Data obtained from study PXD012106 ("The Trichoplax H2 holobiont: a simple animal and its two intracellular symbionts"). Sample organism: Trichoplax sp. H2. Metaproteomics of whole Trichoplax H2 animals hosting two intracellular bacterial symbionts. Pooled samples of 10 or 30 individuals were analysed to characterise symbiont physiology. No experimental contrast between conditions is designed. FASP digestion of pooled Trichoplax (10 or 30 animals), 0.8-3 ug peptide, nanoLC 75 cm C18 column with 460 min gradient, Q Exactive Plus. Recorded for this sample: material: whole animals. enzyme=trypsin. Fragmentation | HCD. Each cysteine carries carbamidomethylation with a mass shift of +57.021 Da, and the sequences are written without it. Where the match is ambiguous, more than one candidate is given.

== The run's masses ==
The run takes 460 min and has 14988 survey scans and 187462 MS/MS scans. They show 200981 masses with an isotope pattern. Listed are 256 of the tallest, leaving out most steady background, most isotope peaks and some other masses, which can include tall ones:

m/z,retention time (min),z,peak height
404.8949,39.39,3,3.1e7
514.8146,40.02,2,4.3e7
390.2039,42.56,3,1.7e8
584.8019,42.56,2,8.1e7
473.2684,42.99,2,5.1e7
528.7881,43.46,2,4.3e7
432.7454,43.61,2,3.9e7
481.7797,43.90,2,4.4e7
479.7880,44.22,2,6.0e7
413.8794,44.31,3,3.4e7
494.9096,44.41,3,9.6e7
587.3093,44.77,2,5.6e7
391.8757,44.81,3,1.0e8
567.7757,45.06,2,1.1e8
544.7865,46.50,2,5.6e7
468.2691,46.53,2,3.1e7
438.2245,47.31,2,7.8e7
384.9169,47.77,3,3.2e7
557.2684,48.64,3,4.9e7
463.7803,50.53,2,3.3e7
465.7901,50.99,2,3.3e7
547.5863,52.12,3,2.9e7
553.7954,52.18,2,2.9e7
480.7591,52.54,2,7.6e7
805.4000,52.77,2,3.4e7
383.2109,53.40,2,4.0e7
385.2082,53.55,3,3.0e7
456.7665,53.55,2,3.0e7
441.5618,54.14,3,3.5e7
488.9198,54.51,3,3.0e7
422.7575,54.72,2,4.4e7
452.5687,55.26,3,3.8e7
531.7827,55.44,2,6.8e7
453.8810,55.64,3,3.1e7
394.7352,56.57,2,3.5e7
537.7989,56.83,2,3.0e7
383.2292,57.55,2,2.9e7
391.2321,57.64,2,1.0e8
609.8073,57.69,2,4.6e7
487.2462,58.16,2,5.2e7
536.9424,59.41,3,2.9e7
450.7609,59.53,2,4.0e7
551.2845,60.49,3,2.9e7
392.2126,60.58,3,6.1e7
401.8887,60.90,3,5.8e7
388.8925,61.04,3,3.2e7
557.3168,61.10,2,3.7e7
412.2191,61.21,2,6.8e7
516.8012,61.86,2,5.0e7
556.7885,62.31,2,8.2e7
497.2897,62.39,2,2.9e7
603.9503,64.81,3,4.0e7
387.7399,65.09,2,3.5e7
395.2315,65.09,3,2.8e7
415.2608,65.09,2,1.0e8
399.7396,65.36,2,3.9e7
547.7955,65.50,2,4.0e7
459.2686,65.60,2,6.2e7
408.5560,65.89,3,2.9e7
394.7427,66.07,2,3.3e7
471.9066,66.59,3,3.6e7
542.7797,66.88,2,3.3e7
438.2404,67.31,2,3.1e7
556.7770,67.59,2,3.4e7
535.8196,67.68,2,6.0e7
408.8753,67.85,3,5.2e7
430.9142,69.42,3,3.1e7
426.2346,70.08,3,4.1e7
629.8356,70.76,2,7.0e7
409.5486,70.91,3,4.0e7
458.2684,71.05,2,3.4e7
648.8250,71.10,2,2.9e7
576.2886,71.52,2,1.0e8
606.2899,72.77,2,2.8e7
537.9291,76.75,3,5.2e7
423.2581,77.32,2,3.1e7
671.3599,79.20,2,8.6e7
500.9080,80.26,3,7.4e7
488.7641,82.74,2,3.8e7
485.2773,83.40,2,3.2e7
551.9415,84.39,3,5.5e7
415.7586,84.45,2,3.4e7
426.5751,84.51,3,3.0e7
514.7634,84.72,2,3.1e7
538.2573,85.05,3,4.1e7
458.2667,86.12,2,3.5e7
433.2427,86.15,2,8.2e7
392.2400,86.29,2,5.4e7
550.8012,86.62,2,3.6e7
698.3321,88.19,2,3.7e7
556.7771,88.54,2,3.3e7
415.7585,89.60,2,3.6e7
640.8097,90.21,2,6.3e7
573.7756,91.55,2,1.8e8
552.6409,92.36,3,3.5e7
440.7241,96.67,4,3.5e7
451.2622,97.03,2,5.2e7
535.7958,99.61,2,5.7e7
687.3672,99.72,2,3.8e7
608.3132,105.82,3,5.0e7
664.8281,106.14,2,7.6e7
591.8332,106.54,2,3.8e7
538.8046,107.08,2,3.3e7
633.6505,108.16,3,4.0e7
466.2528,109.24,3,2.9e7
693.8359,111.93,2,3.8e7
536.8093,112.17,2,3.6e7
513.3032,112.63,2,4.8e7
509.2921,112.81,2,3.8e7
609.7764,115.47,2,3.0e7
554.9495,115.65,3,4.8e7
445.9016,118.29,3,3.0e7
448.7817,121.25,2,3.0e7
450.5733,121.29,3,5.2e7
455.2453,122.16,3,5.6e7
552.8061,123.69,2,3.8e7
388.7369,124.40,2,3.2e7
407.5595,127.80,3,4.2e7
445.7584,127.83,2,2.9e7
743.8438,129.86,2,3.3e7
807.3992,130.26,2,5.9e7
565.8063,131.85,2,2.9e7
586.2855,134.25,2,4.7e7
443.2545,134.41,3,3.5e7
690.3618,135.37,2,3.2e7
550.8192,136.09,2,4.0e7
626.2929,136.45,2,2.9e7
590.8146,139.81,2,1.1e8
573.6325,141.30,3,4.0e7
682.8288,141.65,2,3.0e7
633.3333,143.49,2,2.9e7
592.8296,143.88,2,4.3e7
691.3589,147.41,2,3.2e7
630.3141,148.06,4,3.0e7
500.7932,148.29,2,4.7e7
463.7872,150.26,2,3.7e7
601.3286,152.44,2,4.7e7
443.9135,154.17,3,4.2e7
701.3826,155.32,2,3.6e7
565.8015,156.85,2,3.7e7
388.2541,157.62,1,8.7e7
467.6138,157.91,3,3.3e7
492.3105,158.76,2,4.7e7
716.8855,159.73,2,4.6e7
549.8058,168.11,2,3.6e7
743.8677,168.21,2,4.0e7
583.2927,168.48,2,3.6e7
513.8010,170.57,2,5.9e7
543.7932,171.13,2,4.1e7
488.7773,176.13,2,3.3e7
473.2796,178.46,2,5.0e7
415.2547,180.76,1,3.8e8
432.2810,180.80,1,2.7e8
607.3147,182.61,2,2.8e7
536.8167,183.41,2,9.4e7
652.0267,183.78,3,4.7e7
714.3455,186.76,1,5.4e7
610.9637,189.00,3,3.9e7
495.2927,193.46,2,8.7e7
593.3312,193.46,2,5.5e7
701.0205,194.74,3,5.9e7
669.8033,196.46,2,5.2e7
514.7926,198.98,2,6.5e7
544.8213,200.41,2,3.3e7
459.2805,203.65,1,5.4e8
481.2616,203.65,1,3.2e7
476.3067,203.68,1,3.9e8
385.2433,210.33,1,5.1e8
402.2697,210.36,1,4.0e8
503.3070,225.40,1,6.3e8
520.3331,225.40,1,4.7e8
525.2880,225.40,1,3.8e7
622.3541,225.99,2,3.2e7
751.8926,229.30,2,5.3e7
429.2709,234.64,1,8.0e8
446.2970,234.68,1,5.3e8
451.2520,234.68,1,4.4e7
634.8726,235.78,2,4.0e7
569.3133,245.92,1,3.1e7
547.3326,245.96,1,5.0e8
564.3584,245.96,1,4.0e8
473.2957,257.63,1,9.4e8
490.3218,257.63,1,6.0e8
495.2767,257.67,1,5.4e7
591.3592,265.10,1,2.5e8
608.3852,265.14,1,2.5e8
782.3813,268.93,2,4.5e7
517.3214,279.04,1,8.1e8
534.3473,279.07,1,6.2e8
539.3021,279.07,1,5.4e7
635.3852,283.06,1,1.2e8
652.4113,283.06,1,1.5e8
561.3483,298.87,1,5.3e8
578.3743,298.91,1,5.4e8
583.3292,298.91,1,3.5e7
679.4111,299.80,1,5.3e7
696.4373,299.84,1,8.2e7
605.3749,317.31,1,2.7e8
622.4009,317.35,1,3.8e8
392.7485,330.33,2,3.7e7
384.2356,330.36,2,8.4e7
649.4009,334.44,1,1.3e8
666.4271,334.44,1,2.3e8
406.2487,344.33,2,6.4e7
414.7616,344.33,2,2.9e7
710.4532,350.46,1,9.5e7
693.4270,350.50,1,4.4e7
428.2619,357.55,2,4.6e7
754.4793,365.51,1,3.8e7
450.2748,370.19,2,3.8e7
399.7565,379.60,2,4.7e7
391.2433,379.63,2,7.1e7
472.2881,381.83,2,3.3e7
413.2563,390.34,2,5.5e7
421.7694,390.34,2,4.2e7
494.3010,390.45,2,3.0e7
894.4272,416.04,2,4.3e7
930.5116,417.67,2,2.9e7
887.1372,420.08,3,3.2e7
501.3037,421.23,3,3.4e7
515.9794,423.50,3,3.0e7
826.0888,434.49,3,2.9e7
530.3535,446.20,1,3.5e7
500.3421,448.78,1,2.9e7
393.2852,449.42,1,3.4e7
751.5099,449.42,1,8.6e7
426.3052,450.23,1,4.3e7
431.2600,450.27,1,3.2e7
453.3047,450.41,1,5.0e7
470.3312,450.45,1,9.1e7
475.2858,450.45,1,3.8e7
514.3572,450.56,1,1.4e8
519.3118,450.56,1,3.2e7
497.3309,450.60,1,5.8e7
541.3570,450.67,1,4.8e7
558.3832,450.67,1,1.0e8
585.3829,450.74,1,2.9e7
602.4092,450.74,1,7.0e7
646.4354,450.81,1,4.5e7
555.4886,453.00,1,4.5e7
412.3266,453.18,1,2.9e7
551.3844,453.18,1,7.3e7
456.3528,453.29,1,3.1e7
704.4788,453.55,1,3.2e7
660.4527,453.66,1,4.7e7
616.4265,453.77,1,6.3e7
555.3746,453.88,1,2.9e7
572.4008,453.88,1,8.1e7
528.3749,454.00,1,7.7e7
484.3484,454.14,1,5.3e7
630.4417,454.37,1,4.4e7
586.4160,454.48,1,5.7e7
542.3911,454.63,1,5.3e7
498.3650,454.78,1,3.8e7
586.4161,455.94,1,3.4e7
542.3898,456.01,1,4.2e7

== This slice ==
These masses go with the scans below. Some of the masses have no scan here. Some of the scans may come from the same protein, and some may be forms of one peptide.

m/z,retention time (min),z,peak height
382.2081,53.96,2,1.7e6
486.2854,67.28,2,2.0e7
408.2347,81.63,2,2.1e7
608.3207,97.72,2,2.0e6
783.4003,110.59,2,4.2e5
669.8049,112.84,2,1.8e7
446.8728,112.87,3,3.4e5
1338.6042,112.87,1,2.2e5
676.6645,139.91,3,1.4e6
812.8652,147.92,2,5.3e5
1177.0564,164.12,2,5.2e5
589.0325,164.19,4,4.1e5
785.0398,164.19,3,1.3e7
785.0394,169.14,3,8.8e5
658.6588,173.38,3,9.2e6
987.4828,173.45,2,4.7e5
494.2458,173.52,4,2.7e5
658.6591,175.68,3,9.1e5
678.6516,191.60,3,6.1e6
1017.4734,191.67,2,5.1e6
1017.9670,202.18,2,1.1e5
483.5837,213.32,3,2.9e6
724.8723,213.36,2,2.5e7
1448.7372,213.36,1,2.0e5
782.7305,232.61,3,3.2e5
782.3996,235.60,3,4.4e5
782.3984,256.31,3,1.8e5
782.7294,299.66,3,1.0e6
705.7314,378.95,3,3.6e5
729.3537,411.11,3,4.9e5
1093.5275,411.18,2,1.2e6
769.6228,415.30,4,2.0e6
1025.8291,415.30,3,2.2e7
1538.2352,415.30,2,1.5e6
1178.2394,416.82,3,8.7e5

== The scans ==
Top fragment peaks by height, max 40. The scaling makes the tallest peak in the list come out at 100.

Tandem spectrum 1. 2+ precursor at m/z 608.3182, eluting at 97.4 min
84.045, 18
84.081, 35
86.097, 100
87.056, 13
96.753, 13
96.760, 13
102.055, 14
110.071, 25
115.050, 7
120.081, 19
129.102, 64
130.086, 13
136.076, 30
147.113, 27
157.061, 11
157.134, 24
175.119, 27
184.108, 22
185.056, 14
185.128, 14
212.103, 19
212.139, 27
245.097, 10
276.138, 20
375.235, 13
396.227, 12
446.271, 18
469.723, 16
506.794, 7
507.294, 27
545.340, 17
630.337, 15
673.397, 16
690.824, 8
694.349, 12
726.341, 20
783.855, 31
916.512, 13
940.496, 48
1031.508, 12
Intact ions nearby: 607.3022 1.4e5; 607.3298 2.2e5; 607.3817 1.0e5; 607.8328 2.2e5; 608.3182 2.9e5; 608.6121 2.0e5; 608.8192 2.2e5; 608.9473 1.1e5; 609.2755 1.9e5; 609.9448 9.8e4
Assignment: LADNEQVASLR (0.99)
Ion assignments:
mz,ion
84.045,imm(E-18)
86.097,imm(L/I)
87.056,imm(N)
102.055,imm(E)
157.134,a2
175.119,y1
185.128,b2
375.235,y3
446.271,y4
545.340,y5
673.397,y6
1031.508,y9

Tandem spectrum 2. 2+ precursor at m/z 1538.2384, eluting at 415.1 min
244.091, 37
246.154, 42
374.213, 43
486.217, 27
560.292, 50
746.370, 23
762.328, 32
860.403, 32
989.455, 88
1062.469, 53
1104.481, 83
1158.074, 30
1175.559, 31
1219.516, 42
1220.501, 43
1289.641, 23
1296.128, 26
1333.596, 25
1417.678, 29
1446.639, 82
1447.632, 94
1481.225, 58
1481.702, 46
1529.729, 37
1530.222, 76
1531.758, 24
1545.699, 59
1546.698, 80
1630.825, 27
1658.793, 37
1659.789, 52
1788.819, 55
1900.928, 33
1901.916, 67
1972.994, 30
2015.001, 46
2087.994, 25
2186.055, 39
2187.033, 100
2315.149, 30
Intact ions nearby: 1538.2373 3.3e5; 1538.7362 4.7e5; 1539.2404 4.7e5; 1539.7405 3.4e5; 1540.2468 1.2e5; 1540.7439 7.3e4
Assignment: DAGLEFEKGDILEIVNLDDENWWQAR (0.99)
Ion assignments:
mz,ion
244.091,b3
246.154,y2
374.213,y3
486.217,b5
560.292,y4
746.370,y5
762.328,b7
860.403,y6
989.455,y7
1062.469,b10
1104.481,y8
1175.559,b11
1219.516,y9
1417.678,b13
1446.639,y11
1447.632,y11 iso1
1529.729,p-17^2+
1530.222,p-17^2+ iso1
1545.699,y12
1546.698,y12 iso1
1658.793,y13
1659.789,y13 iso1
1900.928,y15
1901.916,y15 iso1
2186.055,y18

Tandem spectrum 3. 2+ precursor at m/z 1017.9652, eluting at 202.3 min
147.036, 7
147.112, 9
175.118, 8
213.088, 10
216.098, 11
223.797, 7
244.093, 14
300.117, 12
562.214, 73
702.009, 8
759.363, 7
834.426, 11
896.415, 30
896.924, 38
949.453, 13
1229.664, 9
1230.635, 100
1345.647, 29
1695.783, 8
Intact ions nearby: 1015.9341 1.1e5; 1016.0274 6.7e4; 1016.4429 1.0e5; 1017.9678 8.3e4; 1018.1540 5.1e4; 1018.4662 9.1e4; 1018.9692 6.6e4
Assignment: NEPDSFDPAIN(+0.98)SATTEAVR (0.90)
Ion assignments:
mz,ion
175.118,y1
213.088,internal-PD
216.098,a2
244.093,b2
300.117,internal-PDS
562.214,internal-PDSFD
834.426,y8
896.415,y17^2+
896.924,y17^2+ iso1
949.453,y9
1230.635,y12
1345.647,y13

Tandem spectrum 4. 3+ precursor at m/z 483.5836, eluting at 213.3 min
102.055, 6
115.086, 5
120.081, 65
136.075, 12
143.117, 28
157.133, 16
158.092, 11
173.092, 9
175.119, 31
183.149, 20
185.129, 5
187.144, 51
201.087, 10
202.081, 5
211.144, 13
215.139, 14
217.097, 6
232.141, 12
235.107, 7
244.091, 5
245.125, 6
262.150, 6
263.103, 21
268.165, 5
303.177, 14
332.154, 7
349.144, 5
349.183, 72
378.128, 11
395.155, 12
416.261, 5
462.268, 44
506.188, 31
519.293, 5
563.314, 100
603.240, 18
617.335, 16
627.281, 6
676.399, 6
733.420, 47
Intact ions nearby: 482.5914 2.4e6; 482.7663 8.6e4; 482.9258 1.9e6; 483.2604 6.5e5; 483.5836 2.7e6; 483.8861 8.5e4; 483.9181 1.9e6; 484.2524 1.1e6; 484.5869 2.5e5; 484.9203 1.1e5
Assignment: FDDQPLGITISSR (0.99)
Ion assignments:
mz,ion
120.081,imm(F)
158.092,y1-17
175.119,y1
183.149,internal-PL-28
187.144,internal-IT-28
211.144,internal-PL
215.139,internal-IT
235.107,a2
244.091,internal-DQ
245.125,y2-17
262.150,y2
263.103,b2
268.165,internal-PLG
332.154,y3-17
349.183,y3
378.128,b3
462.268,y4
506.188,b4
563.314,y5
603.240,b5
676.399,y6
733.420,y7

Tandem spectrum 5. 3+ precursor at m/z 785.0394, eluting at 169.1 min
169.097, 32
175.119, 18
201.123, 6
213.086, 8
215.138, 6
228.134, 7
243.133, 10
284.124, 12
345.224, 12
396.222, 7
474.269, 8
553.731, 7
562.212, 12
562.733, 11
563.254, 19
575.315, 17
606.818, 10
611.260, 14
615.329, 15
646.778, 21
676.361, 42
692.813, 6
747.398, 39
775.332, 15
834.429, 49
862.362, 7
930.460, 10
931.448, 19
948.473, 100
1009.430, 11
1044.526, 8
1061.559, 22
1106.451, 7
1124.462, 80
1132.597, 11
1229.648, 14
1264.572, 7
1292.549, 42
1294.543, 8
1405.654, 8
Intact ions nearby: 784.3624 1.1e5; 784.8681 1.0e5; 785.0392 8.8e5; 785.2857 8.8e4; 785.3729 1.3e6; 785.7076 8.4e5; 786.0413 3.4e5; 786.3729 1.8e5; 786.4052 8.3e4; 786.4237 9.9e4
Assignment: YRNEPDSFDPAINSATTEAVR (0.99)
Ion assignments:
mz,ion
169.097,internal-PA
175.119,y1
213.086,internal-PD
228.134,internal-IN
284.124,internal-DPA
345.224,y3
396.222,internal-PAIN
474.269,y4
553.731,b9-18^2+
562.212,internal-PDSFD
562.733,b9^2+
563.254,b4
575.315,y5
606.818,y12-17^2+
611.260,b10^2+
615.329,y12^2+
646.778,b11^2+
676.361,y6
747.398,y7
775.332,b6
834.429,y8
862.362,b7
930.460,y9-18
931.448,y9-17
948.473,y9
1009.430,b8
1044.526,y10-17
1061.559,y10
1106.451,b9-18
1124.462,b9
1132.597,y11
1229.648,y12
1292.549,b11
1405.654,b12

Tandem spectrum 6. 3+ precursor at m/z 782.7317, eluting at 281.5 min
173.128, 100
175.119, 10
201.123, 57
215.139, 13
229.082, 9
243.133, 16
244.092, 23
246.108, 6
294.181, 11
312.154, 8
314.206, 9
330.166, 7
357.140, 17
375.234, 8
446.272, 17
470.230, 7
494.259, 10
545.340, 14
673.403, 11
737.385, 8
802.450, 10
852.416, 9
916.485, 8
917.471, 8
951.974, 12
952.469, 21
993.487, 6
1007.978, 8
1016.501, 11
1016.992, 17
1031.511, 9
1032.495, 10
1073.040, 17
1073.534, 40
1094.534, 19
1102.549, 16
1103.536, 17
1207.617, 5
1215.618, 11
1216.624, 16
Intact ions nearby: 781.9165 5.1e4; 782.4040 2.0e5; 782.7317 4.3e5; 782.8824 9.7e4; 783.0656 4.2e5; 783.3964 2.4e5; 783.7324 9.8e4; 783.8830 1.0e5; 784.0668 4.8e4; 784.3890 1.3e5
Against scan 1, this peptide measures about 1130.55 Da heavier. Recurring here: that scan's y1, y3, y4, y5 and y6.
Assignment: TVLESLDDEKLADN(+0.98)EQVASLR (0.85)
Ion assignments:
mz,ion
173.128,a2
175.119,y1
201.123,b2
215.139,internal-LE-28
243.133,internal-LE
312.154,internal-LES-18
314.206,b3
330.166,internal-LES
375.234,y3
446.272,y4
545.340,y5
673.403,y6
737.385,y13^2+
802.450,y7
852.416,y15^2+
917.471,y8
952.469,y17^2+
1007.978,y18-18^2+
1016.992,y18^2+
1032.495,y9
1073.534,y19^2+
1103.536,y10
1216.624,y11

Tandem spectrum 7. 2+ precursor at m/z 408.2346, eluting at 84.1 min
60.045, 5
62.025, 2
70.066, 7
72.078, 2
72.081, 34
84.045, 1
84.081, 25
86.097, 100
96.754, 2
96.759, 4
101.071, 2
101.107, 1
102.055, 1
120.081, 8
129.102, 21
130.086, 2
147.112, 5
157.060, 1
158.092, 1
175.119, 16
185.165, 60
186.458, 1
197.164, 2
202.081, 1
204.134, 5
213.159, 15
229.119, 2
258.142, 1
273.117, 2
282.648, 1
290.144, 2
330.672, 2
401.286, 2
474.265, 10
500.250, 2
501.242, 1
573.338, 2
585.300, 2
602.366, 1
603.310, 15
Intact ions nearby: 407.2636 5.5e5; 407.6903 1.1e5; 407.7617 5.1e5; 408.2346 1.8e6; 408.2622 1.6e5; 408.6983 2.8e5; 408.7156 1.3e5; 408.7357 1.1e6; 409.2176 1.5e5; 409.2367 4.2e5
Assignment: LVEALDR (0.50)
Ion assignments:
mz,ion
72.081,imm(V)
84.045,imm(E-18)
86.097,imm(L/I)
102.055,imm(E)
158.092,y1-17
175.119,y1
185.165,a2
213.159,b2
229.119,internal-VE
273.117,y2-17
290.144,y2
474.265,y4
585.300,y5-18
603.310,y5

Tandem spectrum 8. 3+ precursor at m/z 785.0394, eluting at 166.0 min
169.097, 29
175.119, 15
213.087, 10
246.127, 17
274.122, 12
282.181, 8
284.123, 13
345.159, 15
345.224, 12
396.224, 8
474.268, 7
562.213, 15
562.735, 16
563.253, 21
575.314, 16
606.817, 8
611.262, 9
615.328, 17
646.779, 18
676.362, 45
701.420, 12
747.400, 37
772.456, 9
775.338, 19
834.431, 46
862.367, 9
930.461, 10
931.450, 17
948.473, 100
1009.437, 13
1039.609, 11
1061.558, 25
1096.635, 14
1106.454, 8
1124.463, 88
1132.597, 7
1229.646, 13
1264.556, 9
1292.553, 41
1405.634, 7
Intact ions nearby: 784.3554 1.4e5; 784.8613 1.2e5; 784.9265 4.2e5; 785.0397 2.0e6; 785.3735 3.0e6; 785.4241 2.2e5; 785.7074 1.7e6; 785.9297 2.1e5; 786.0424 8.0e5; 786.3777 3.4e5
Same precursor as scan 5, but 3 min earlier. Shared peaks include that scan's y6, y7, y8, y9, y10, y11, y12 and y12^2+.
Assignment: YRNEPDSFDPAINSATTEAVR (0.99)
Ion assignments:
mz,ion
169.097,internal-PA
175.119,y1
213.087,internal-PD
282.181,internal-PAI
284.123,internal-DPA
345.224,y3
396.224,internal-PAIN
474.268,y4
562.213,internal-PDSFD
562.735,b9^2+
563.253,b4
575.314,y5
606.817,y12-17^2+
611.262,b10^2+
615.328,y12^2+
646.779,b11^2+
676.362,y6
747.400,y7
775.338,b6
834.431,y8
862.367,b7
930.461,y9-18
931.450,y9-17
948.473,y9
1009.437,b8
1061.558,y10
1106.454,b9-18
1124.463,b9
1132.597,y11
1229.646,y12
1264.556,a11
1292.553,b11
1405.634,b12
Further peaks fit a co-eluting peptide: CLAQGPGLAPTGVVTK, charge 2, m/z 784.93; its peaks: b2 274.122, b3 345.159, y7 701.420, y8 772.456, y11 1039.609, y12 1096.635

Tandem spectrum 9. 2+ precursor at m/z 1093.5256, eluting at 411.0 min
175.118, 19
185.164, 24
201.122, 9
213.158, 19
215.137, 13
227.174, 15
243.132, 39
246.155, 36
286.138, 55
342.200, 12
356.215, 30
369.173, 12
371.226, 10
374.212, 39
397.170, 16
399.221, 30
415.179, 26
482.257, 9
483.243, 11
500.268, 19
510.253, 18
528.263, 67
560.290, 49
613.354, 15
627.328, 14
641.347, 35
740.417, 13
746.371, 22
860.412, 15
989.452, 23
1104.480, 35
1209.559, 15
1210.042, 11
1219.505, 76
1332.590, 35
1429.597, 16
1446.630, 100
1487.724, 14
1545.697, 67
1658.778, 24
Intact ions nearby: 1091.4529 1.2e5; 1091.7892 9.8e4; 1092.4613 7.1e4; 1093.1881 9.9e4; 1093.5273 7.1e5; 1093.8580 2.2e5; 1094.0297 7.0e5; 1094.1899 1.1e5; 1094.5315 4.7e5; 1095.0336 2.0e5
Relative to scan 2, this peptide measures about 889.43 Da lighter. Recurring here: scan 2's y5, y6, y7, y8, y9, y11, y12 and y13. Moved by the same mass: that scan's b11 to 286.138 (b3 here), b13 to 528.263 (b5 here).
Assignment: GDILEIVNLDDENWWQAR (0.99)
Ion assignments:
mz,ion
175.118,y1
185.164,internal-IV-28
213.158,internal-IV
215.137,internal-LE-28
227.174,internal-IL
243.132,internal-LE
246.155,y2
286.138,b3
342.200,internal-DIL
356.215,internal-ILE
371.226,a4
374.212,y3
399.221,b4
500.268,a5
510.253,b5-18
528.263,b5
560.290,y4
613.354,a6
641.347,b6
740.417,b7
746.371,y5
860.412,y6
989.452,y7
1104.480,y8
1219.505,y9
1332.590,y10
1429.597,y11-17
1446.630,y11
1545.697,y12
1658.778,y13

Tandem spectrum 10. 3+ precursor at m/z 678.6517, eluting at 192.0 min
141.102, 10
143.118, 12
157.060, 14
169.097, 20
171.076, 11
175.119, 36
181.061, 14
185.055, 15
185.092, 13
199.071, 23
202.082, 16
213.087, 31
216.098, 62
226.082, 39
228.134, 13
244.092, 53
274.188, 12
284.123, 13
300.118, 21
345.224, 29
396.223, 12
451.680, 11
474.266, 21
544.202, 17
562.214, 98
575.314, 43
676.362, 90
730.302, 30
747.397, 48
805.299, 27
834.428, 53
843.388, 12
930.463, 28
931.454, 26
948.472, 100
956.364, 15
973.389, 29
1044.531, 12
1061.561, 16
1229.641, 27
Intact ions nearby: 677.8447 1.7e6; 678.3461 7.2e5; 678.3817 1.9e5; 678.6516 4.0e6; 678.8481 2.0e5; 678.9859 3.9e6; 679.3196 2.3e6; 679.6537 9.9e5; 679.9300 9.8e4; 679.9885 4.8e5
Relative to scan 3, this peptide measures about 0.98 Da lighter. The peaks in common include scan 3's b2, y1 and y8. Moved by the same mass: that scan's y9 to 948.472, y12 to 1229.641.
Assignment: NEPDSFDPAINSATTEAVR (0.99)
Ion assignments:
mz,ion
141.102,internal-PA-28
169.097,internal-PA
175.119,y1
185.092,internal-PD-28
202.082,internal-NS
213.087,internal-PD
216.098,a2
226.082,b2-18
228.134,internal-IN
244.092,b2
274.188,y2
284.123,internal-DPA
300.118,internal-PDS
345.224,y3
396.223,internal-PAIN
474.266,y4
562.214,internal-PDSFD
575.314,y5
676.362,y6
747.397,y7
805.299,b7
834.428,y8
930.463,y9-18
931.454,y9-17
948.472,y9
956.364,b9-17
973.389,b9
1044.531,y10-17
1061.561,y10
1229.641,y12

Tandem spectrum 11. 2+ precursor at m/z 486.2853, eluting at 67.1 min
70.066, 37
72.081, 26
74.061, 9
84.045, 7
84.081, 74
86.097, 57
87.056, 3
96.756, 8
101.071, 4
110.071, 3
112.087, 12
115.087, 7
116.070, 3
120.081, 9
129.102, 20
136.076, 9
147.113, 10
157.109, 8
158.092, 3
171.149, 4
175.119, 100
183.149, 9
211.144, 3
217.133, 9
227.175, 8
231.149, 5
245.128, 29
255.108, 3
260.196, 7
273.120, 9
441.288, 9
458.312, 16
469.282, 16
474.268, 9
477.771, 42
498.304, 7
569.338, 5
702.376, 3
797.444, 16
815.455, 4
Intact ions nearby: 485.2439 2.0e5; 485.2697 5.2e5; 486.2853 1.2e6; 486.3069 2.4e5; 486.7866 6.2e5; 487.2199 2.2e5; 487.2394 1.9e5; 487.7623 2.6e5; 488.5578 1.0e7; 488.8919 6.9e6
Assignment: RLVEALDR (0.98)
Ion assignments:
mz,ion
72.081,imm(V)
84.045,imm(E-18)
86.097,imm(L/I)
112.087,imm(R-17)
157.109,y1-18
158.092,y1-17
175.119,y1
273.120,y2-17
474.268,y4
477.771,p-17^2+
498.304,b4
569.338,b5
702.376,y6
797.444,b7
815.455,y7

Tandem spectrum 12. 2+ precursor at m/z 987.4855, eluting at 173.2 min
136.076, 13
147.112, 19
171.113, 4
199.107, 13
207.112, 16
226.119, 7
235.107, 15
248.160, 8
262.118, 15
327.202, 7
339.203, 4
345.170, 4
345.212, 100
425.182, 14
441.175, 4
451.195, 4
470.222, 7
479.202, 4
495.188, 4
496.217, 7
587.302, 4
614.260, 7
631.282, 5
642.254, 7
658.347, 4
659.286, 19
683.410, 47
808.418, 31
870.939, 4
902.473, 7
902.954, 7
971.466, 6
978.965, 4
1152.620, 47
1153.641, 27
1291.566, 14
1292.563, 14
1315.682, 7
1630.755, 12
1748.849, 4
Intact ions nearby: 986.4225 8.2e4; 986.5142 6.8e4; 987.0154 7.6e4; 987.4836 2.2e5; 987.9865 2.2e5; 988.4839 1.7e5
Assignment: AYFNYYPEKDPQIPTK (0.99)
Ion assignments:
mz,ion
136.076,imm(Y)
147.112,y1
171.113,internal-PT-28
199.107,internal-PT
207.112,a2
226.119,internal-PQ
235.107,b2
248.160,y2
262.118,internal-FN
327.202,y3-18
339.203,internal-PQI
345.212,y3
425.182,internal-YFN
441.175,internal-NYY
470.222,internal-PEKD
496.217,b4
631.282,a5
642.254,b5-17
658.347,y11^2+
659.286,b5
683.410,y6
978.965,p-17^2+
1152.620,y10
1291.566,b10
1292.563,b10 iso1
1315.682,y11

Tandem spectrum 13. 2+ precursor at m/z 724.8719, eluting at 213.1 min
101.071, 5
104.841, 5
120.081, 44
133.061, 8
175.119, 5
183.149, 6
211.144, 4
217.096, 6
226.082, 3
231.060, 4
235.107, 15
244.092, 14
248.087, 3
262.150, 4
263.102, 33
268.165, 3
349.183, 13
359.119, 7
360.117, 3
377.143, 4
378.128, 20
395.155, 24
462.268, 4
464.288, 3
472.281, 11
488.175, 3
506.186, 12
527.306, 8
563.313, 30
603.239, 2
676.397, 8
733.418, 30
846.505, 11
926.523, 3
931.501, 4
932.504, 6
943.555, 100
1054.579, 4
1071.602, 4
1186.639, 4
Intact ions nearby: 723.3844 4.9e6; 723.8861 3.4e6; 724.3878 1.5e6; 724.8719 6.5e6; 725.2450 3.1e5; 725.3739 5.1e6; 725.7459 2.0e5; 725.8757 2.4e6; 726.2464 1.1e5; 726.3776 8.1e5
Same neutral mass as scan 4, in a different charge state and at about the same time. Recurring here: that scan's b5, y1, y2, y3, y4, y5, y6 and y7.
Assignment: FDDQPLGITISSR (0.99)
Ion assignments:
mz,ion
101.071,imm(Q)
120.081,imm(F)
175.119,y1
183.149,internal-PL-28
211.144,internal-PL
231.060,internal-DD
235.107,a2
244.092,internal-DQ
262.150,y2
263.102,b2
268.165,internal-PLG
349.183,y3
359.119,internal-DDQ
360.117,b3-18
378.128,b3
462.268,y4
472.281,y9^2+
488.175,b4-18
506.186,b4
527.306,y10-18^2+
563.313,y5
603.239,b5
676.397,y6
733.418,y7
846.505,y8
926.523,y9-17
943.555,y9
1054.579,y10-17
1186.639,y11

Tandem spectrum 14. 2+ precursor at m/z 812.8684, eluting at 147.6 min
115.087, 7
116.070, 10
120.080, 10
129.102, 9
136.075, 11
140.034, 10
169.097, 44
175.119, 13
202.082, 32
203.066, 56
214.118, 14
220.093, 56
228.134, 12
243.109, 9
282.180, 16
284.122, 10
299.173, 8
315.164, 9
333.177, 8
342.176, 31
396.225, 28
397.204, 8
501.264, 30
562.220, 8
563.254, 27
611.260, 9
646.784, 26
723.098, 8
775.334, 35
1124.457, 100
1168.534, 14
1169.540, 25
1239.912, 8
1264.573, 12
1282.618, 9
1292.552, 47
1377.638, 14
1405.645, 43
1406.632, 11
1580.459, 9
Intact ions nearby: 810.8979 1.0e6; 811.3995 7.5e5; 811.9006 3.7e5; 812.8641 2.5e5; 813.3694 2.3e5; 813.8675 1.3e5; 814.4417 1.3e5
Compared with scan 5, this peptide measures about 728.37 Da lighter. Recurring here: that scan's b4, b6, b9, b10^2+, b11, b11^2+ and b12. Shifted by that mass: scan 5's y9 to 220.093 (y2 here), y10 to 333.177 (y3 here), y12 to 501.264 (y5 here).
Assignment: YRNEPDSFDPAINS (0.90)
Ion assignments:
mz,ion
120.080,imm(F)
136.075,imm(Y)
169.097,internal-PA
202.082,y2-18
203.066,y2-17
220.093,y2
228.134,internal-IN
282.180,internal-PAI
284.122,internal-DPA
299.173,internal-AIN
315.164,y3-18
333.177,y3
396.225,internal-PAIN
397.204,internal-DPAI
501.264,y5
563.254,b4
611.260,b10^2+
646.784,b11^2+
775.334,b6
1124.457,b9
1292.552,b11
1377.638,a12
1405.645,b12

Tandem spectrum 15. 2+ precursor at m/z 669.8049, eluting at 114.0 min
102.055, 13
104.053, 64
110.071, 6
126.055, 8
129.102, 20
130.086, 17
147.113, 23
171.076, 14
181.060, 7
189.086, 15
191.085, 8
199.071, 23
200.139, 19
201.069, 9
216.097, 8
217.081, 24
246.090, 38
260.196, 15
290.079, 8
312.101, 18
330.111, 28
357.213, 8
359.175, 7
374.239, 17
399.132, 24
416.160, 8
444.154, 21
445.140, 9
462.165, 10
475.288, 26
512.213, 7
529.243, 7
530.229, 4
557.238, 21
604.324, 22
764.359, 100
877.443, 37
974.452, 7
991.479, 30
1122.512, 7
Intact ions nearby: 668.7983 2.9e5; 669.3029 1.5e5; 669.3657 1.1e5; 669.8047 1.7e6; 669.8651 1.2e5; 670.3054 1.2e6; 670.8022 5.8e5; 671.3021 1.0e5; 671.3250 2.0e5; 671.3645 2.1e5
Assignment: ESMNICETNLK (0.99)
Ion assignments:
mz,ion
102.055,a1
104.053,imm(M)
129.102,y1-18
130.086,y1-17
147.113,y1
189.086,a2
199.071,b2-18
216.097,internal-TN
217.081,b2
246.090,internal-MN
260.196,y2
290.079,internal-CE
330.111,b3-18
357.213,y3-17
359.175,internal-MNI
374.239,y3
444.154,b4-18
445.140,b4-17
462.165,b4
475.288,y4
557.238,b5-18
604.324,y5
764.359,y6
877.443,y7
974.452,y8-17
991.479,y8
1122.512,y9

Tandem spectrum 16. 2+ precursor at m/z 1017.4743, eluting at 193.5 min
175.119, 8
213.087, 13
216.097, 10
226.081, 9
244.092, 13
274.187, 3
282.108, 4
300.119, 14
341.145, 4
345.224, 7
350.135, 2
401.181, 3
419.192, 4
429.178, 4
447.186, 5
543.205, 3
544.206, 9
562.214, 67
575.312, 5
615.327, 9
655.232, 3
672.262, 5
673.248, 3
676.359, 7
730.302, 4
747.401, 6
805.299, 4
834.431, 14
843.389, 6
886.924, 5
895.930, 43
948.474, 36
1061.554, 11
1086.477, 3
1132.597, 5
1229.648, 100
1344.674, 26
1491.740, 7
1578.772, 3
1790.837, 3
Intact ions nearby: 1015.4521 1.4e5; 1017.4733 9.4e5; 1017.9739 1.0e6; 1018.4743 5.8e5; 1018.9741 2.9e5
Same neutral mass as scan 10, at another charge, but 2 min later. The peaks in common include scan 10's y3, y5, y6, y7, y8, y9, y10 and y12.
Assignment: NEPDSFDPAINSATTEAVR (0.99)
Ion assignments:
mz,ion
175.119,y1
213.087,internal-PD
216.097,a2
226.081,b2-18
244.092,b2
274.187,y2
282.108,internal-PDS-18
300.119,internal-PDS
341.145,b3
345.224,y3
350.135,internal-DSF
447.186,internal-PDSF
543.205,b5
562.214,internal-PDSFD
575.312,y5
615.327,y12^2+
672.262,b6-18
673.248,b6-17
676.359,y6
747.401,y7
805.299,b7
834.431,y8
886.924,y17-18^2+
895.930,y17^2+
948.474,y9
1061.554,y10
1086.477,b10
1132.597,y11
1229.648,y12
1344.674,y13
1491.740,y14
1578.772,y15

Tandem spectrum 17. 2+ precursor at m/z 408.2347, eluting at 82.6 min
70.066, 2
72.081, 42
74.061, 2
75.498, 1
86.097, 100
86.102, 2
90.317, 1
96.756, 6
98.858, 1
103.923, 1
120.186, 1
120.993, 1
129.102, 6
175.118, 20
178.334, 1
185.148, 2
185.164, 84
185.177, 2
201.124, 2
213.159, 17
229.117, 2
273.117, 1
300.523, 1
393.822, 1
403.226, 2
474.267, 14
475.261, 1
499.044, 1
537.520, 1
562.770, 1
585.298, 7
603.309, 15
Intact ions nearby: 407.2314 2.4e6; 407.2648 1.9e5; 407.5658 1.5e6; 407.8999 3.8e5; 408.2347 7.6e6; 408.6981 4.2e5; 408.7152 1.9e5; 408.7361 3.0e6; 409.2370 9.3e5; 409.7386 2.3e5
Assignment: LVEALDR (0.60)
Ion assignments:
mz,ion
72.081,imm(V)
86.097,imm(L/I)
175.118,y1
185.164,a2
201.124,internal-VE-28
213.159,b2
229.117,internal-VE
273.117,y2-17
403.226,y3
474.267,y4
585.298,y5-18
603.309,y5

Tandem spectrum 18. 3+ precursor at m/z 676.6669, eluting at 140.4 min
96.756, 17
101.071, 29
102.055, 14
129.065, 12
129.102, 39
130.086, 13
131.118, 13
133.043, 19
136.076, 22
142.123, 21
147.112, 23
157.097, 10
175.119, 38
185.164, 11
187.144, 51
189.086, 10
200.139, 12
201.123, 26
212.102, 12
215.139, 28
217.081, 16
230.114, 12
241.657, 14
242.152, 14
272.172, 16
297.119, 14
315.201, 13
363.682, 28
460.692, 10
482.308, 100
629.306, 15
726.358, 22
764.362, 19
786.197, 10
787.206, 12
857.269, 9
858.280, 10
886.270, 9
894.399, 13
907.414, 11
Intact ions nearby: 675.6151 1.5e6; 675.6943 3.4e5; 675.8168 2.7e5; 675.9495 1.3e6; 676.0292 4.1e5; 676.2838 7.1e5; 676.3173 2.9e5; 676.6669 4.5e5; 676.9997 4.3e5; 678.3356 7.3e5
Assignment: ITPSYKESMNICETNLK (0.60)
Ion assignments:
mz,ion
102.055,imm(E)
129.102,y1-18
130.086,y1-17
133.043,imm(C(cam))
136.076,imm(Y)
147.112,y1
187.144,a2
215.139,b2
764.362,y6
907.414,y15^2+

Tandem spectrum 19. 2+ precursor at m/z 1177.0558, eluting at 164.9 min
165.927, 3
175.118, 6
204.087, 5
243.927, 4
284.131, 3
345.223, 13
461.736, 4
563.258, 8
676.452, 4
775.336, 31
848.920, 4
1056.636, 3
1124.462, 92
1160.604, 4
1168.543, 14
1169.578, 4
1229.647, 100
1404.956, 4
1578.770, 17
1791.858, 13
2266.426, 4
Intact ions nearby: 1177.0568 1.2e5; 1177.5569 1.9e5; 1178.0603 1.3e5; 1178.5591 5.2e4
Same neutral mass as scan 5, in a different charge state, but 4 min earlier. Recurring here: that scan's b4, b6, b9, y1, y3 and y12.
Assignment: YRNEPDSFDPAINSATTEAVR (0.90)
Ion assignments:
mz,ion
175.118,y1
345.223,y3
563.258,b4
775.336,b6
1124.462,b9
1168.543,p-17^2+
1229.647,y12
1578.770,y15

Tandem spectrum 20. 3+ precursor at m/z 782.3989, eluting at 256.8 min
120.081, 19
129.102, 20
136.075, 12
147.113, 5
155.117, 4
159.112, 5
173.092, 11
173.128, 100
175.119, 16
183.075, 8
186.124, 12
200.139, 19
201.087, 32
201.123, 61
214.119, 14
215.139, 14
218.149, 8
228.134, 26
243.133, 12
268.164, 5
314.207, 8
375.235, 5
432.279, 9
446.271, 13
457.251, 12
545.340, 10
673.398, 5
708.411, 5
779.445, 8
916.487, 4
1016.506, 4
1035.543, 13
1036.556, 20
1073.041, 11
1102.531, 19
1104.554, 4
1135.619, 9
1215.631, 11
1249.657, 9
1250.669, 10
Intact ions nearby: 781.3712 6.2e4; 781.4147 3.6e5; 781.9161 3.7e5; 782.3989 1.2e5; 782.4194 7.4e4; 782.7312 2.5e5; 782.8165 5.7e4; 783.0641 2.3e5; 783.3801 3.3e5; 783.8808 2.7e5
Compared with scan 6, this peptide measures about 1.00 Da lighter. Shared peaks include scan 6's b2, b3, y1, y3, y4, y5 and y6. Moved by the same mass, divided by the ion's charge: that scan's y8 to 916.487, y11 to 1215.631, y18^2+ to 1016.506, y19^2+ to 1073.041.
Assignment: TVLESLDDEKLADNEQVASLR (0.99)
Ion assignments:
mz,ion
173.128,a2
175.119,y1
200.139,internal-QV-28
201.123,b2
215.139,internal-LE-28
228.134,internal-QV
243.133,internal-LE
314.207,b3
375.235,y3
446.271,y4
545.340,y5
673.398,y6
916.487,y8
1016.506,y18^2+
1073.041,y19^2+
1215.631,y11

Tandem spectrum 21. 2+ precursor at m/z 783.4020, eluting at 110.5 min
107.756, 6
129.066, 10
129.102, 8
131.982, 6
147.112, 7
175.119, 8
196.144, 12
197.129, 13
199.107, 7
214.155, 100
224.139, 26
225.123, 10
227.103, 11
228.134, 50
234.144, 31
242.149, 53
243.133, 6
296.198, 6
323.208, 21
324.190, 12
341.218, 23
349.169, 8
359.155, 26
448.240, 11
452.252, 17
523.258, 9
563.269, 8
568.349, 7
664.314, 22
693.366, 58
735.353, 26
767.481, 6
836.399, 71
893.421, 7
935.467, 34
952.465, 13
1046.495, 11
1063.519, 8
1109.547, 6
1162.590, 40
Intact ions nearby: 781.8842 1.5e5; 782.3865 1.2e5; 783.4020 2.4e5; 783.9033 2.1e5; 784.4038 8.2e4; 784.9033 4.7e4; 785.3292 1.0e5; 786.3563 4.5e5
Assignment: unknown

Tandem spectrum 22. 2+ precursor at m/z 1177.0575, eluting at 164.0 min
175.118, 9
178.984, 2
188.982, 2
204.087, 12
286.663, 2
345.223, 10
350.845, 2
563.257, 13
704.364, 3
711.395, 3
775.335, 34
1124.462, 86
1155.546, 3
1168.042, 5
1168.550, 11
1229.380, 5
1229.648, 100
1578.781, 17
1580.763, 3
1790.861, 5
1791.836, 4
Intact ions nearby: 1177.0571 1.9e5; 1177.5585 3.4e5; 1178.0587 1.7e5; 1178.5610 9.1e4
The same precursor as scan 19. Shared peaks include that scan's b4, b6, b9, y1, y3, y12 and y15.
Assignment: YRNEPDSFDPAINSATTEAVR (0.90)
Ion assignments:
mz,ion
175.118,y1
345.223,y3
563.257,b4
775.335,b6
1124.462,b9
1168.042,p-18^2+
1168.550,p-17^2+
1229.648,y12
1578.781,y15
1790.861,y17

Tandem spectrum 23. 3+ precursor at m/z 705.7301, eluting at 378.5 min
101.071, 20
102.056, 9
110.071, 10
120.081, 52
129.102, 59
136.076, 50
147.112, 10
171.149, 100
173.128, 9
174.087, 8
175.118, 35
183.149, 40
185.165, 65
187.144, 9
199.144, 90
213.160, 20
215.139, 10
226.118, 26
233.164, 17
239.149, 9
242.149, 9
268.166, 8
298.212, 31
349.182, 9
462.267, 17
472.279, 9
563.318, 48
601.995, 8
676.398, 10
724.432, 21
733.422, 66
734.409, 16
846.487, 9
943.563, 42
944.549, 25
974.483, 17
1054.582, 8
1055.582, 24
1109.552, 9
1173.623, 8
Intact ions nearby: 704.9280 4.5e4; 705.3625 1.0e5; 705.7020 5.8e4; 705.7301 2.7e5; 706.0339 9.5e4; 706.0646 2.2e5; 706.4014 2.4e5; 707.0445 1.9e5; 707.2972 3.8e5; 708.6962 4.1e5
Against scan 13, this peptide measures about 666.44 Da heavier. Recurring here: scan 13's y1, y3, y4, y5, y6, y7, y9 and y9^2+.
Assignment: VVVLQKFDDQPLGITISSR (0.99)
Ion assignments:
mz,ion
101.071,imm(Q)
120.081,imm(F)
171.149,a2
175.118,y1
185.165,internal-VL-28
187.144,internal-IT-28
199.144,b2
213.160,internal-VL
215.139,internal-IT
226.118,internal-QP
242.149,internal-LQ
268.166,internal-PLG
298.212,b3
349.182,y3
462.267,y4
472.279,y9^2+
563.318,y5
676.398,y6
733.422,y7
943.563,y9
1054.582,y10-17

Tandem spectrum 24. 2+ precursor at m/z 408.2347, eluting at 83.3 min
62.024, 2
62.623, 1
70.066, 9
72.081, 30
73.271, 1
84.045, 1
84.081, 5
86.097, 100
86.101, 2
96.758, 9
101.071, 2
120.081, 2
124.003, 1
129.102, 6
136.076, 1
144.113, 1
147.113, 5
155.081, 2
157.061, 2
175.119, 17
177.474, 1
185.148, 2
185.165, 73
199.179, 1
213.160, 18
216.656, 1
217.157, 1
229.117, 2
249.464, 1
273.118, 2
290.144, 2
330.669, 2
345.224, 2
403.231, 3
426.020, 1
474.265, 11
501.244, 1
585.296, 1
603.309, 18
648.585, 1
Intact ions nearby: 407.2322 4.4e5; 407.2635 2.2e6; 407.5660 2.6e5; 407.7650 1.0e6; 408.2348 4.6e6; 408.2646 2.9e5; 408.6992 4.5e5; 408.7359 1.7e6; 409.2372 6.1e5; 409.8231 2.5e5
Assignment: LVEALDR (0.80)
Ion assignments:
mz,ion
72.081,imm(V)
84.045,imm(E-18)
86.097,imm(L/I)
175.119,y1
185.165,a2
213.160,b2
229.117,internal-VE
273.118,y2-17
290.144,y2
403.231,y3
474.265,y4
585.296,y5-18
603.309,y5

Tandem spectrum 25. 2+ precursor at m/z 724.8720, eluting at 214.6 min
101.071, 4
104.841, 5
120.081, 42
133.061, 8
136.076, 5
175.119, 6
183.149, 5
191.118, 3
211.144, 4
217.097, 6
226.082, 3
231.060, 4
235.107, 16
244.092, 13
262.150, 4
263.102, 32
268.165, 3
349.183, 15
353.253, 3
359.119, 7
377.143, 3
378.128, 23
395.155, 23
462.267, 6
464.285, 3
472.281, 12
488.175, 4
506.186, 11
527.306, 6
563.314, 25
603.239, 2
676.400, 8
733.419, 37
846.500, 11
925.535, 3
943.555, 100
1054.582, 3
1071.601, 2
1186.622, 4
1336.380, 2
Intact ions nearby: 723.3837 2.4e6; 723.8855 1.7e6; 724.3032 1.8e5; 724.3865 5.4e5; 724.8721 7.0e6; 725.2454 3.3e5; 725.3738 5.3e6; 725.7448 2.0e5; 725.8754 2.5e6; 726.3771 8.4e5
The same precursor as scan 13, but 2 min later. Recurring here: scan 13's y3, y4, y5, y6, y7, y8, y9 and y9^2+.
Assignment: FDDQPLGITISSR (0.99)
Ion assignments:
mz,ion
101.071,imm(Q)
120.081,imm(F)
175.119,y1
183.149,internal-PL-28
211.144,internal-PL
231.060,internal-DD
235.107,a2
244.092,internal-DQ
262.150,y2
263.102,b2
268.165,internal-PLG
349.183,y3
359.119,internal-DDQ
378.128,b3
462.267,y4
472.281,y9^2+
488.175,b4-18
506.186,b4
527.306,y10-18^2+
563.314,y5
603.239,b5
676.400,y6
733.419,y7
846.500,y8
925.535,y9-18
943.555,y9
1054.582,y10-17
1071.601,y10

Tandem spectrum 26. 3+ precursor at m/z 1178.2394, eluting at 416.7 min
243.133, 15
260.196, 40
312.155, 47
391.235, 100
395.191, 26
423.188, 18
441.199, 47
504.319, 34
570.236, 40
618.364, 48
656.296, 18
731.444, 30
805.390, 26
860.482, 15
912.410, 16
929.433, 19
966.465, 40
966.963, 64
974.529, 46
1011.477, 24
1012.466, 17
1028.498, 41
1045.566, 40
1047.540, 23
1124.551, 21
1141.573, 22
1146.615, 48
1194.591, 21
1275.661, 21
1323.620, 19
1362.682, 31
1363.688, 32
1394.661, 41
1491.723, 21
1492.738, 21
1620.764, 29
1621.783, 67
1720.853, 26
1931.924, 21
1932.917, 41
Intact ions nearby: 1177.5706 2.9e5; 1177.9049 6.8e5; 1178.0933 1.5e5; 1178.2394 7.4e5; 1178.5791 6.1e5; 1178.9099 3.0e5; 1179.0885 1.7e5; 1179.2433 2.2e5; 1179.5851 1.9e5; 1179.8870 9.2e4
Assignment: NNTETLQQVLSELEPDVEESETANELNIMLK as its M+2 isotope (0.99)
Ion assignments:
mz,ion
243.133,internal-EL
260.196,y2
312.155,internal-PDV
391.235,y3
441.199,internal-EPDV
504.319,y4
570.236,internal-PDVEE
618.364,y5
656.296,b6-17
731.444,y6
860.482,y7
912.410,b8-17
929.433,b8
966.465,y17^2+
966.963,y17^2+ iso1
974.529,y8
1011.477,b9-17
1028.498,b9
1045.566,y9
1124.551,b10-17
1141.573,b10
1146.615,y10
1275.661,y11
1362.682,y12
1363.688,y12 iso1
1491.723,y13
1492.738,y13 iso1
1620.764,y14
1931.924,y17
1932.917,y17 iso1

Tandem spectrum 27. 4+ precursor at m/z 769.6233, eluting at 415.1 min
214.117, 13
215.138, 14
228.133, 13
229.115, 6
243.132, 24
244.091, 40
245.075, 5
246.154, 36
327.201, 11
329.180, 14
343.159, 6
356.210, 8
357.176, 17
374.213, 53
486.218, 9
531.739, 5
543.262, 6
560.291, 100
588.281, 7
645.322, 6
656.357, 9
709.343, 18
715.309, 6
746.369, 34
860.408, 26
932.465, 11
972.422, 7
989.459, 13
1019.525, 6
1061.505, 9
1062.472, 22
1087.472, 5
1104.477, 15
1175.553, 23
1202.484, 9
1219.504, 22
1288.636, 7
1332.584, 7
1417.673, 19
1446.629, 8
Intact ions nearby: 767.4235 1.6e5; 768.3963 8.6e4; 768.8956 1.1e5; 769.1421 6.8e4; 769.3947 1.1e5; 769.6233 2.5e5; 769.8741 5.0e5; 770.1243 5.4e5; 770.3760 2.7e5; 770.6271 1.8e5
Same neutral mass as scan 2, at another charge and at about the same time. Shared peaks include scan 2's y3, y4, y5, y6, y7, y8, y9 and y11.
Assignment: DAGLEFEKGDILEIVNLDDENWWQAR (0.99)
Ion assignments:
mz,ion
214.117,internal-VN
215.138,internal-LE-28
228.133,internal-NL
229.115,internal-DI
243.132,internal-LE
244.091,b3
245.075,internal-DE
246.154,y2
327.201,internal-IVN
329.180,a4
343.159,internal-NLD
357.176,b4
374.213,y3
486.218,b5
531.739,b10^2+
543.262,y4-17
560.291,y4
588.281,b11^2+
709.343,b13^2+
715.309,y11-17^2+
746.369,y5
860.408,y6
972.422,y7-17
989.459,y7
1062.472,b10
1104.477,y8
1175.553,b11
1202.484,y9-17
1219.504,y9
1288.636,b12
1332.584,y10
1417.673,b13
1446.629,y11

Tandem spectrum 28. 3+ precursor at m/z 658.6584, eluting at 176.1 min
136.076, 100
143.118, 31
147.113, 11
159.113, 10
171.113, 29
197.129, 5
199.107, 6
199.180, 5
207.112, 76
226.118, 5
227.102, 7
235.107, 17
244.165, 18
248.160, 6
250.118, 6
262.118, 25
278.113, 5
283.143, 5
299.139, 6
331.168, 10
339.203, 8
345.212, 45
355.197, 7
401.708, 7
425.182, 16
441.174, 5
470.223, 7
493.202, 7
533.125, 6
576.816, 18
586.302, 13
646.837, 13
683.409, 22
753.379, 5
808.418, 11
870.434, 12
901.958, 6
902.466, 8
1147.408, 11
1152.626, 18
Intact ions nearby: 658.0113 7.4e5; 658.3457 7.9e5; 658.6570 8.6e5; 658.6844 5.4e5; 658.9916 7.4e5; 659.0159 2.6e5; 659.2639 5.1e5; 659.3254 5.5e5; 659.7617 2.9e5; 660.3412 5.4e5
Same neutral mass as scan 12, in a different charge state, but 3 min later. Shared peaks include that scan's b2, y1, y2, y3, y6 and y10.
Assignment: AYFNYYPEKDPQIPTK (0.90)
Ion assignments:
mz,ion
136.076,imm(Y)
147.113,y1
171.113,internal-PT-28
199.107,internal-PT
207.112,a2
226.118,internal-PQ
227.102,internal-PE
235.107,b2
248.160,y2
250.118,internal-NY-28
262.118,internal-FN
278.113,internal-NY
339.203,internal-PQI
345.212,y3
355.197,internal-PEK
425.182,internal-YFN
441.174,internal-NYY
470.223,internal-PEKD
576.816,y10^2+
683.409,y6
870.434,y14^2+
1152.626,y10

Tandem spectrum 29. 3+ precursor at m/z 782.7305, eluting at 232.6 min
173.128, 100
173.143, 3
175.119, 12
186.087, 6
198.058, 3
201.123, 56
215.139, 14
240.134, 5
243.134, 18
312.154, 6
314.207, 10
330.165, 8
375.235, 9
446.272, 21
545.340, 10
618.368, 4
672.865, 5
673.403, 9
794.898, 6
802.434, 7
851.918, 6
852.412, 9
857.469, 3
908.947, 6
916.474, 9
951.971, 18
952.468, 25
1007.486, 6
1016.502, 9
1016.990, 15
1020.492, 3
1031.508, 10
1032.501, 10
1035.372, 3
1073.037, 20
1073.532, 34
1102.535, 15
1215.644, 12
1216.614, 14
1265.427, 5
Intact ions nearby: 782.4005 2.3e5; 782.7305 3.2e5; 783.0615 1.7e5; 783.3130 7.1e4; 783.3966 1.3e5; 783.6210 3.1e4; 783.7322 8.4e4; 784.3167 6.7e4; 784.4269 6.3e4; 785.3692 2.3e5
Assignment: unknown

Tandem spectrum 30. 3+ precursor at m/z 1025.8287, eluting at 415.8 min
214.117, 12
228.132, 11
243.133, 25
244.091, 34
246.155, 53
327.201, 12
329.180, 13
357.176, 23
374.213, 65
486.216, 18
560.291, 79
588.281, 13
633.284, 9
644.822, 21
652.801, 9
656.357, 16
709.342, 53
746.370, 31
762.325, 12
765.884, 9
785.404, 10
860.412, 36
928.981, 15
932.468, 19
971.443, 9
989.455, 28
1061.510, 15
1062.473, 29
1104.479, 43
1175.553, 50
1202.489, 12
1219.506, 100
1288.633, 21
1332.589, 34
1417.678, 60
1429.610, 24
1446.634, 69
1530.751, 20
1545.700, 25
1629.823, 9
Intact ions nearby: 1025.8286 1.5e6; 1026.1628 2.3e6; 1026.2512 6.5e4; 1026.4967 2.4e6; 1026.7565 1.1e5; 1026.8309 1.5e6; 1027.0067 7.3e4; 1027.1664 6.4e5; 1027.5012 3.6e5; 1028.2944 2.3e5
The same neutral mass as scan 27, at another charge. Recurring here: that scan's y4, y5, y6, y7, y8, y9, y10 and y11.
Assignment: DAGLEFEKGDILEIVNLDDENWWQAR (0.99)
Ion assignments:
mz,ion
214.117,internal-VN
228.132,internal-NL
243.133,internal-LE
244.091,b3
246.155,y2
327.201,internal-IVN
329.180,a4
357.176,b4
374.213,y3
486.216,b5
560.291,y4
588.281,b11^2+
633.284,b6
644.822,b12^2+
709.342,b13^2+
746.370,y5
762.325,b7
765.884,b14^2+
860.412,y6
928.981,b17^2+
971.443,y7-18
989.455,y7
1062.473,b10
1104.479,y8
1175.553,b11
1202.489,y9-17
1219.506,y9
1288.633,b12
1332.589,y10
1417.678,b13
1429.610,y11-17
1446.634,y11
1530.751,b14
1545.700,y12
1629.823,b15

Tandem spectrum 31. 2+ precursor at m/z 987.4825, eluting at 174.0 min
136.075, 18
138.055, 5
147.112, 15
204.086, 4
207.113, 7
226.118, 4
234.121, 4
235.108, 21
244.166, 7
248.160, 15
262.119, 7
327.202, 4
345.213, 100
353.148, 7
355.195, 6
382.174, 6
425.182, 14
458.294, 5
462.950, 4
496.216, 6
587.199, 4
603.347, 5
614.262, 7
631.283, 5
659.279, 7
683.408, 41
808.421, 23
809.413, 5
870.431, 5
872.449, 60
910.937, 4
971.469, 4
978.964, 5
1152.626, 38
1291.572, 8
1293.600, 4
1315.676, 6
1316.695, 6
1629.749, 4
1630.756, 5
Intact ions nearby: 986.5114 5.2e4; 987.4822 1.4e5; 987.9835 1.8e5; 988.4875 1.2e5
The same neutral mass as scan 28, in a different charge state, but 2 min earlier. Recurring here: that scan's b2, y1, y2, y3, y6, y10 and y14^2+.
Assignment: AYFNYYPEKDPQIPTK (0.99)
Ion assignments:
mz,ion
136.075,imm(Y)
147.112,y1
207.113,a2
226.118,internal-PQ
234.121,internal-FN-28
235.108,b2
248.160,y2
262.119,internal-FN
327.202,y3-18
345.213,y3
355.195,internal-PEK
382.174,b3
425.182,internal-YFN
458.294,y4
496.216,b4
631.283,a5
659.279,b5
683.408,y6
870.431,y14^2+
978.964,p-17^2+
1152.626,y10
1291.572,b10
1315.676,y11
1629.749,b13
1630.756,b13 iso1

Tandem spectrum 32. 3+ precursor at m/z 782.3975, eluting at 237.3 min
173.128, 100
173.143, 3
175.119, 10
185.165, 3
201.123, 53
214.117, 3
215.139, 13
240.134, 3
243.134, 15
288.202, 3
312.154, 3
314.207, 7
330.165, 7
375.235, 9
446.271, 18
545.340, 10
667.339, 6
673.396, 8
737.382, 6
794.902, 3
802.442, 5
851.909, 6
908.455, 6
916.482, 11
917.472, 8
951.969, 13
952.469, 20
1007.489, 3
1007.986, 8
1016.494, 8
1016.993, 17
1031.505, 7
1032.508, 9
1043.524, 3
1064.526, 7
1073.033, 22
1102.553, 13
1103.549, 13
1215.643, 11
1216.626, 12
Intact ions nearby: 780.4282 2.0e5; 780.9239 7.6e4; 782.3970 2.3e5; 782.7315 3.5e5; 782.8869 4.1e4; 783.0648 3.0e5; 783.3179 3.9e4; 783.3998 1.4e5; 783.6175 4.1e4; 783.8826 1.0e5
Same precursor as scan 20, but 20 min earlier. Shared peaks include that scan's y3, y4, y5, y6, y8, y11, y18^2+ and y19^2+.
Assignment: TVLESLDDEKLADNEQVASLR (0.99)
Ion assignments:
mz,ion
173.128,a2
175.119,y1
201.123,b2
215.139,internal-LE-28
243.134,internal-LE
288.202,y2
312.154,internal-LES-18
314.207,b3
330.165,internal-LES
375.235,y3
446.271,y4
545.340,y5
673.396,y6
802.442,y7
851.909,y15^2+
908.455,y16^2+
916.482,y8
951.969,y17^2+
952.469,y17^2+ iso1
1007.489,y18-18^2+
1007.986,y18-17^2+
1016.494,y18^2+
1016.993,y18^2+ iso1
1031.505,y9
1032.508,y9 iso1
1064.526,y19-17^2+
1073.033,y19^2+
1102.553,y10
1103.549,y10 iso1
1215.643,y11

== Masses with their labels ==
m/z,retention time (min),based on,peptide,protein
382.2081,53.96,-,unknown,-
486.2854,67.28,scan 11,RLVEALDR,MAGUK p55 subfamily member 2 (B3RRY4)
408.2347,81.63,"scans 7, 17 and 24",LVEALDR (uncertain),"MAGUK p55 subfamily member 2 (B3RRY4), if the peptide is right"
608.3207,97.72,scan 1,LADNEQVASLR,MAGUK p55 subfamily member 2 (B3RRY4)
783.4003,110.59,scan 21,unknown,-
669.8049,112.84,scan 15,ESMNICETNLK,MAGUK p55 subfamily member 2 (B3RRY4)
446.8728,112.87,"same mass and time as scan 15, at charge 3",ESMNICETNLK,MAGUK p55 subfamily member 2 (B3RRY4)
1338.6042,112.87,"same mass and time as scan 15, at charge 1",ESMNICETNLK,MAGUK p55 subfamily member 2 (B3RRY4)
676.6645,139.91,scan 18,ITPSYKESMNICETNLK (uncertain),"MAGUK p55 subfamily member 2 (B3RRY4), if the peptide is right"
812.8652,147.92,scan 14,YRNEPDSFDPAINS,MAGUK p55 subfamily member 2 (B3RRY4)
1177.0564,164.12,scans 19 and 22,YRNEPDSFDPAINSATTEAVR,MAGUK p55 subfamily member 2 (B3RRY4)
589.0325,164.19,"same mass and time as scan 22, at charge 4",YRNEPDSFDPAINSATTEAVR,MAGUK p55 subfamily member 2 (B3RRY4)
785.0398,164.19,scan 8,YRNEPDSFDPAINSATTEAVR,MAGUK p55 subfamily member 2 (B3RRY4)
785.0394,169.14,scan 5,YRNEPDSFDPAINSATTEAVR,MAGUK p55 subfamily member 2 (B3RRY4)
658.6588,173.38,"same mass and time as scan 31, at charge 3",AYFNYYPEKDPQIPTK,MAGUK p55 subfamily member 2 (B3RRY4)
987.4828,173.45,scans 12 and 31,AYFNYYPEKDPQIPTK,MAGUK p55 subfamily member 2 (B3RRY4)
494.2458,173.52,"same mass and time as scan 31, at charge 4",AYFNYYPEKDPQIPTK,MAGUK p55 subfamily member 2 (B3RRY4)
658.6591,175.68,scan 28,AYFNYYPEKDPQIPTK,MAGUK p55 subfamily member 2 (B3RRY4)
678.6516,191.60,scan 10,NEPDSFDPAINSATTEAVR,MAGUK p55 subfamily member 2 (B3RRY4)
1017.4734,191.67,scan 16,NEPDSFDPAINSATTEAVR,MAGUK p55 subfamily member 2 (B3RRY4)
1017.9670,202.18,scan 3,NEPDSFDPAIN(+0.98)SATTEAVR,MAGUK p55 subfamily member 2 (B3RRY4)
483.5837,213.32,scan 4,FDDQPLGITISSR,MAGUK p55 subfamily member 2 (B3RRY4)
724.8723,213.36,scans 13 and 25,FDDQPLGITISSR,MAGUK p55 subfamily member 2 (B3RRY4)
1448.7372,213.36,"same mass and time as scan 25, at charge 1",FDDQPLGITISSR,MAGUK p55 subfamily member 2 (B3RRY4)
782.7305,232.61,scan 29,unknown,-
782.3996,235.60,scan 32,TVLESLDDEKLADNEQVASLR,MAGUK p55 subfamily member 2 (B3RRY4)
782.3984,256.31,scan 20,TVLESLDDEKLADNEQVASLR,MAGUK p55 subfamily member 2 (B3RRY4)
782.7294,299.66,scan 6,TVLESLDDEKLADN(+0.98)EQVASLR,MAGUK p55 subfamily member 2 (B3RRY4)
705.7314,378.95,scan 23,VVVLQKFDDQPLGITISSR,MAGUK p55 subfamily member 2 (B3RRY4)
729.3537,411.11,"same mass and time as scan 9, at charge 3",GDILEIVNLDDENWWQAR,MAGUK p55 subfamily member 2 (B3RRY4)
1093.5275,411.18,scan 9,GDILEIVNLDDENWWQAR,MAGUK p55 subfamily member 2 (B3RRY4)
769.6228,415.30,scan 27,DAGLEFEKGDILEIVNLDDENWWQAR,MAGUK p55 subfamily member 2 (B3RRY4)
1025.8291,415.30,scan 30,DAGLEFEKGDILEIVNLDDENWWQAR,MAGUK p55 subfamily member 2 (B3RRY4)
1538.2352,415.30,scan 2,DAGLEFEKGDILEIVNLDDENWWQAR,MAGUK p55 subfamily member 2 (B3RRY4)
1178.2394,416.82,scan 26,NNTETLQQVLSELEPDVEESETANELNIMLK as its M+2 isotope,MAGUK p55 subfamily member 2 (B3RRY4)

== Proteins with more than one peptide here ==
- Scans 1, 2, 3, 4, 5, 6, 8, 9, 10, 11, 12, 13, 14, 15, 16, 19, 20, 22, 23, 25, 26, 27, 28, 30, 31 and 32: 13 peptides of MAGUK p55 subfamily member 2 (TRIADDRAFT_63748, B3RRY4, Trichoplax adhaerens). These scans cover residues 35-55, 84-114, 120-127, 133-172 and 234-286 of its 557 residues. Scans 7, 17, 18 and 24 may belong here too.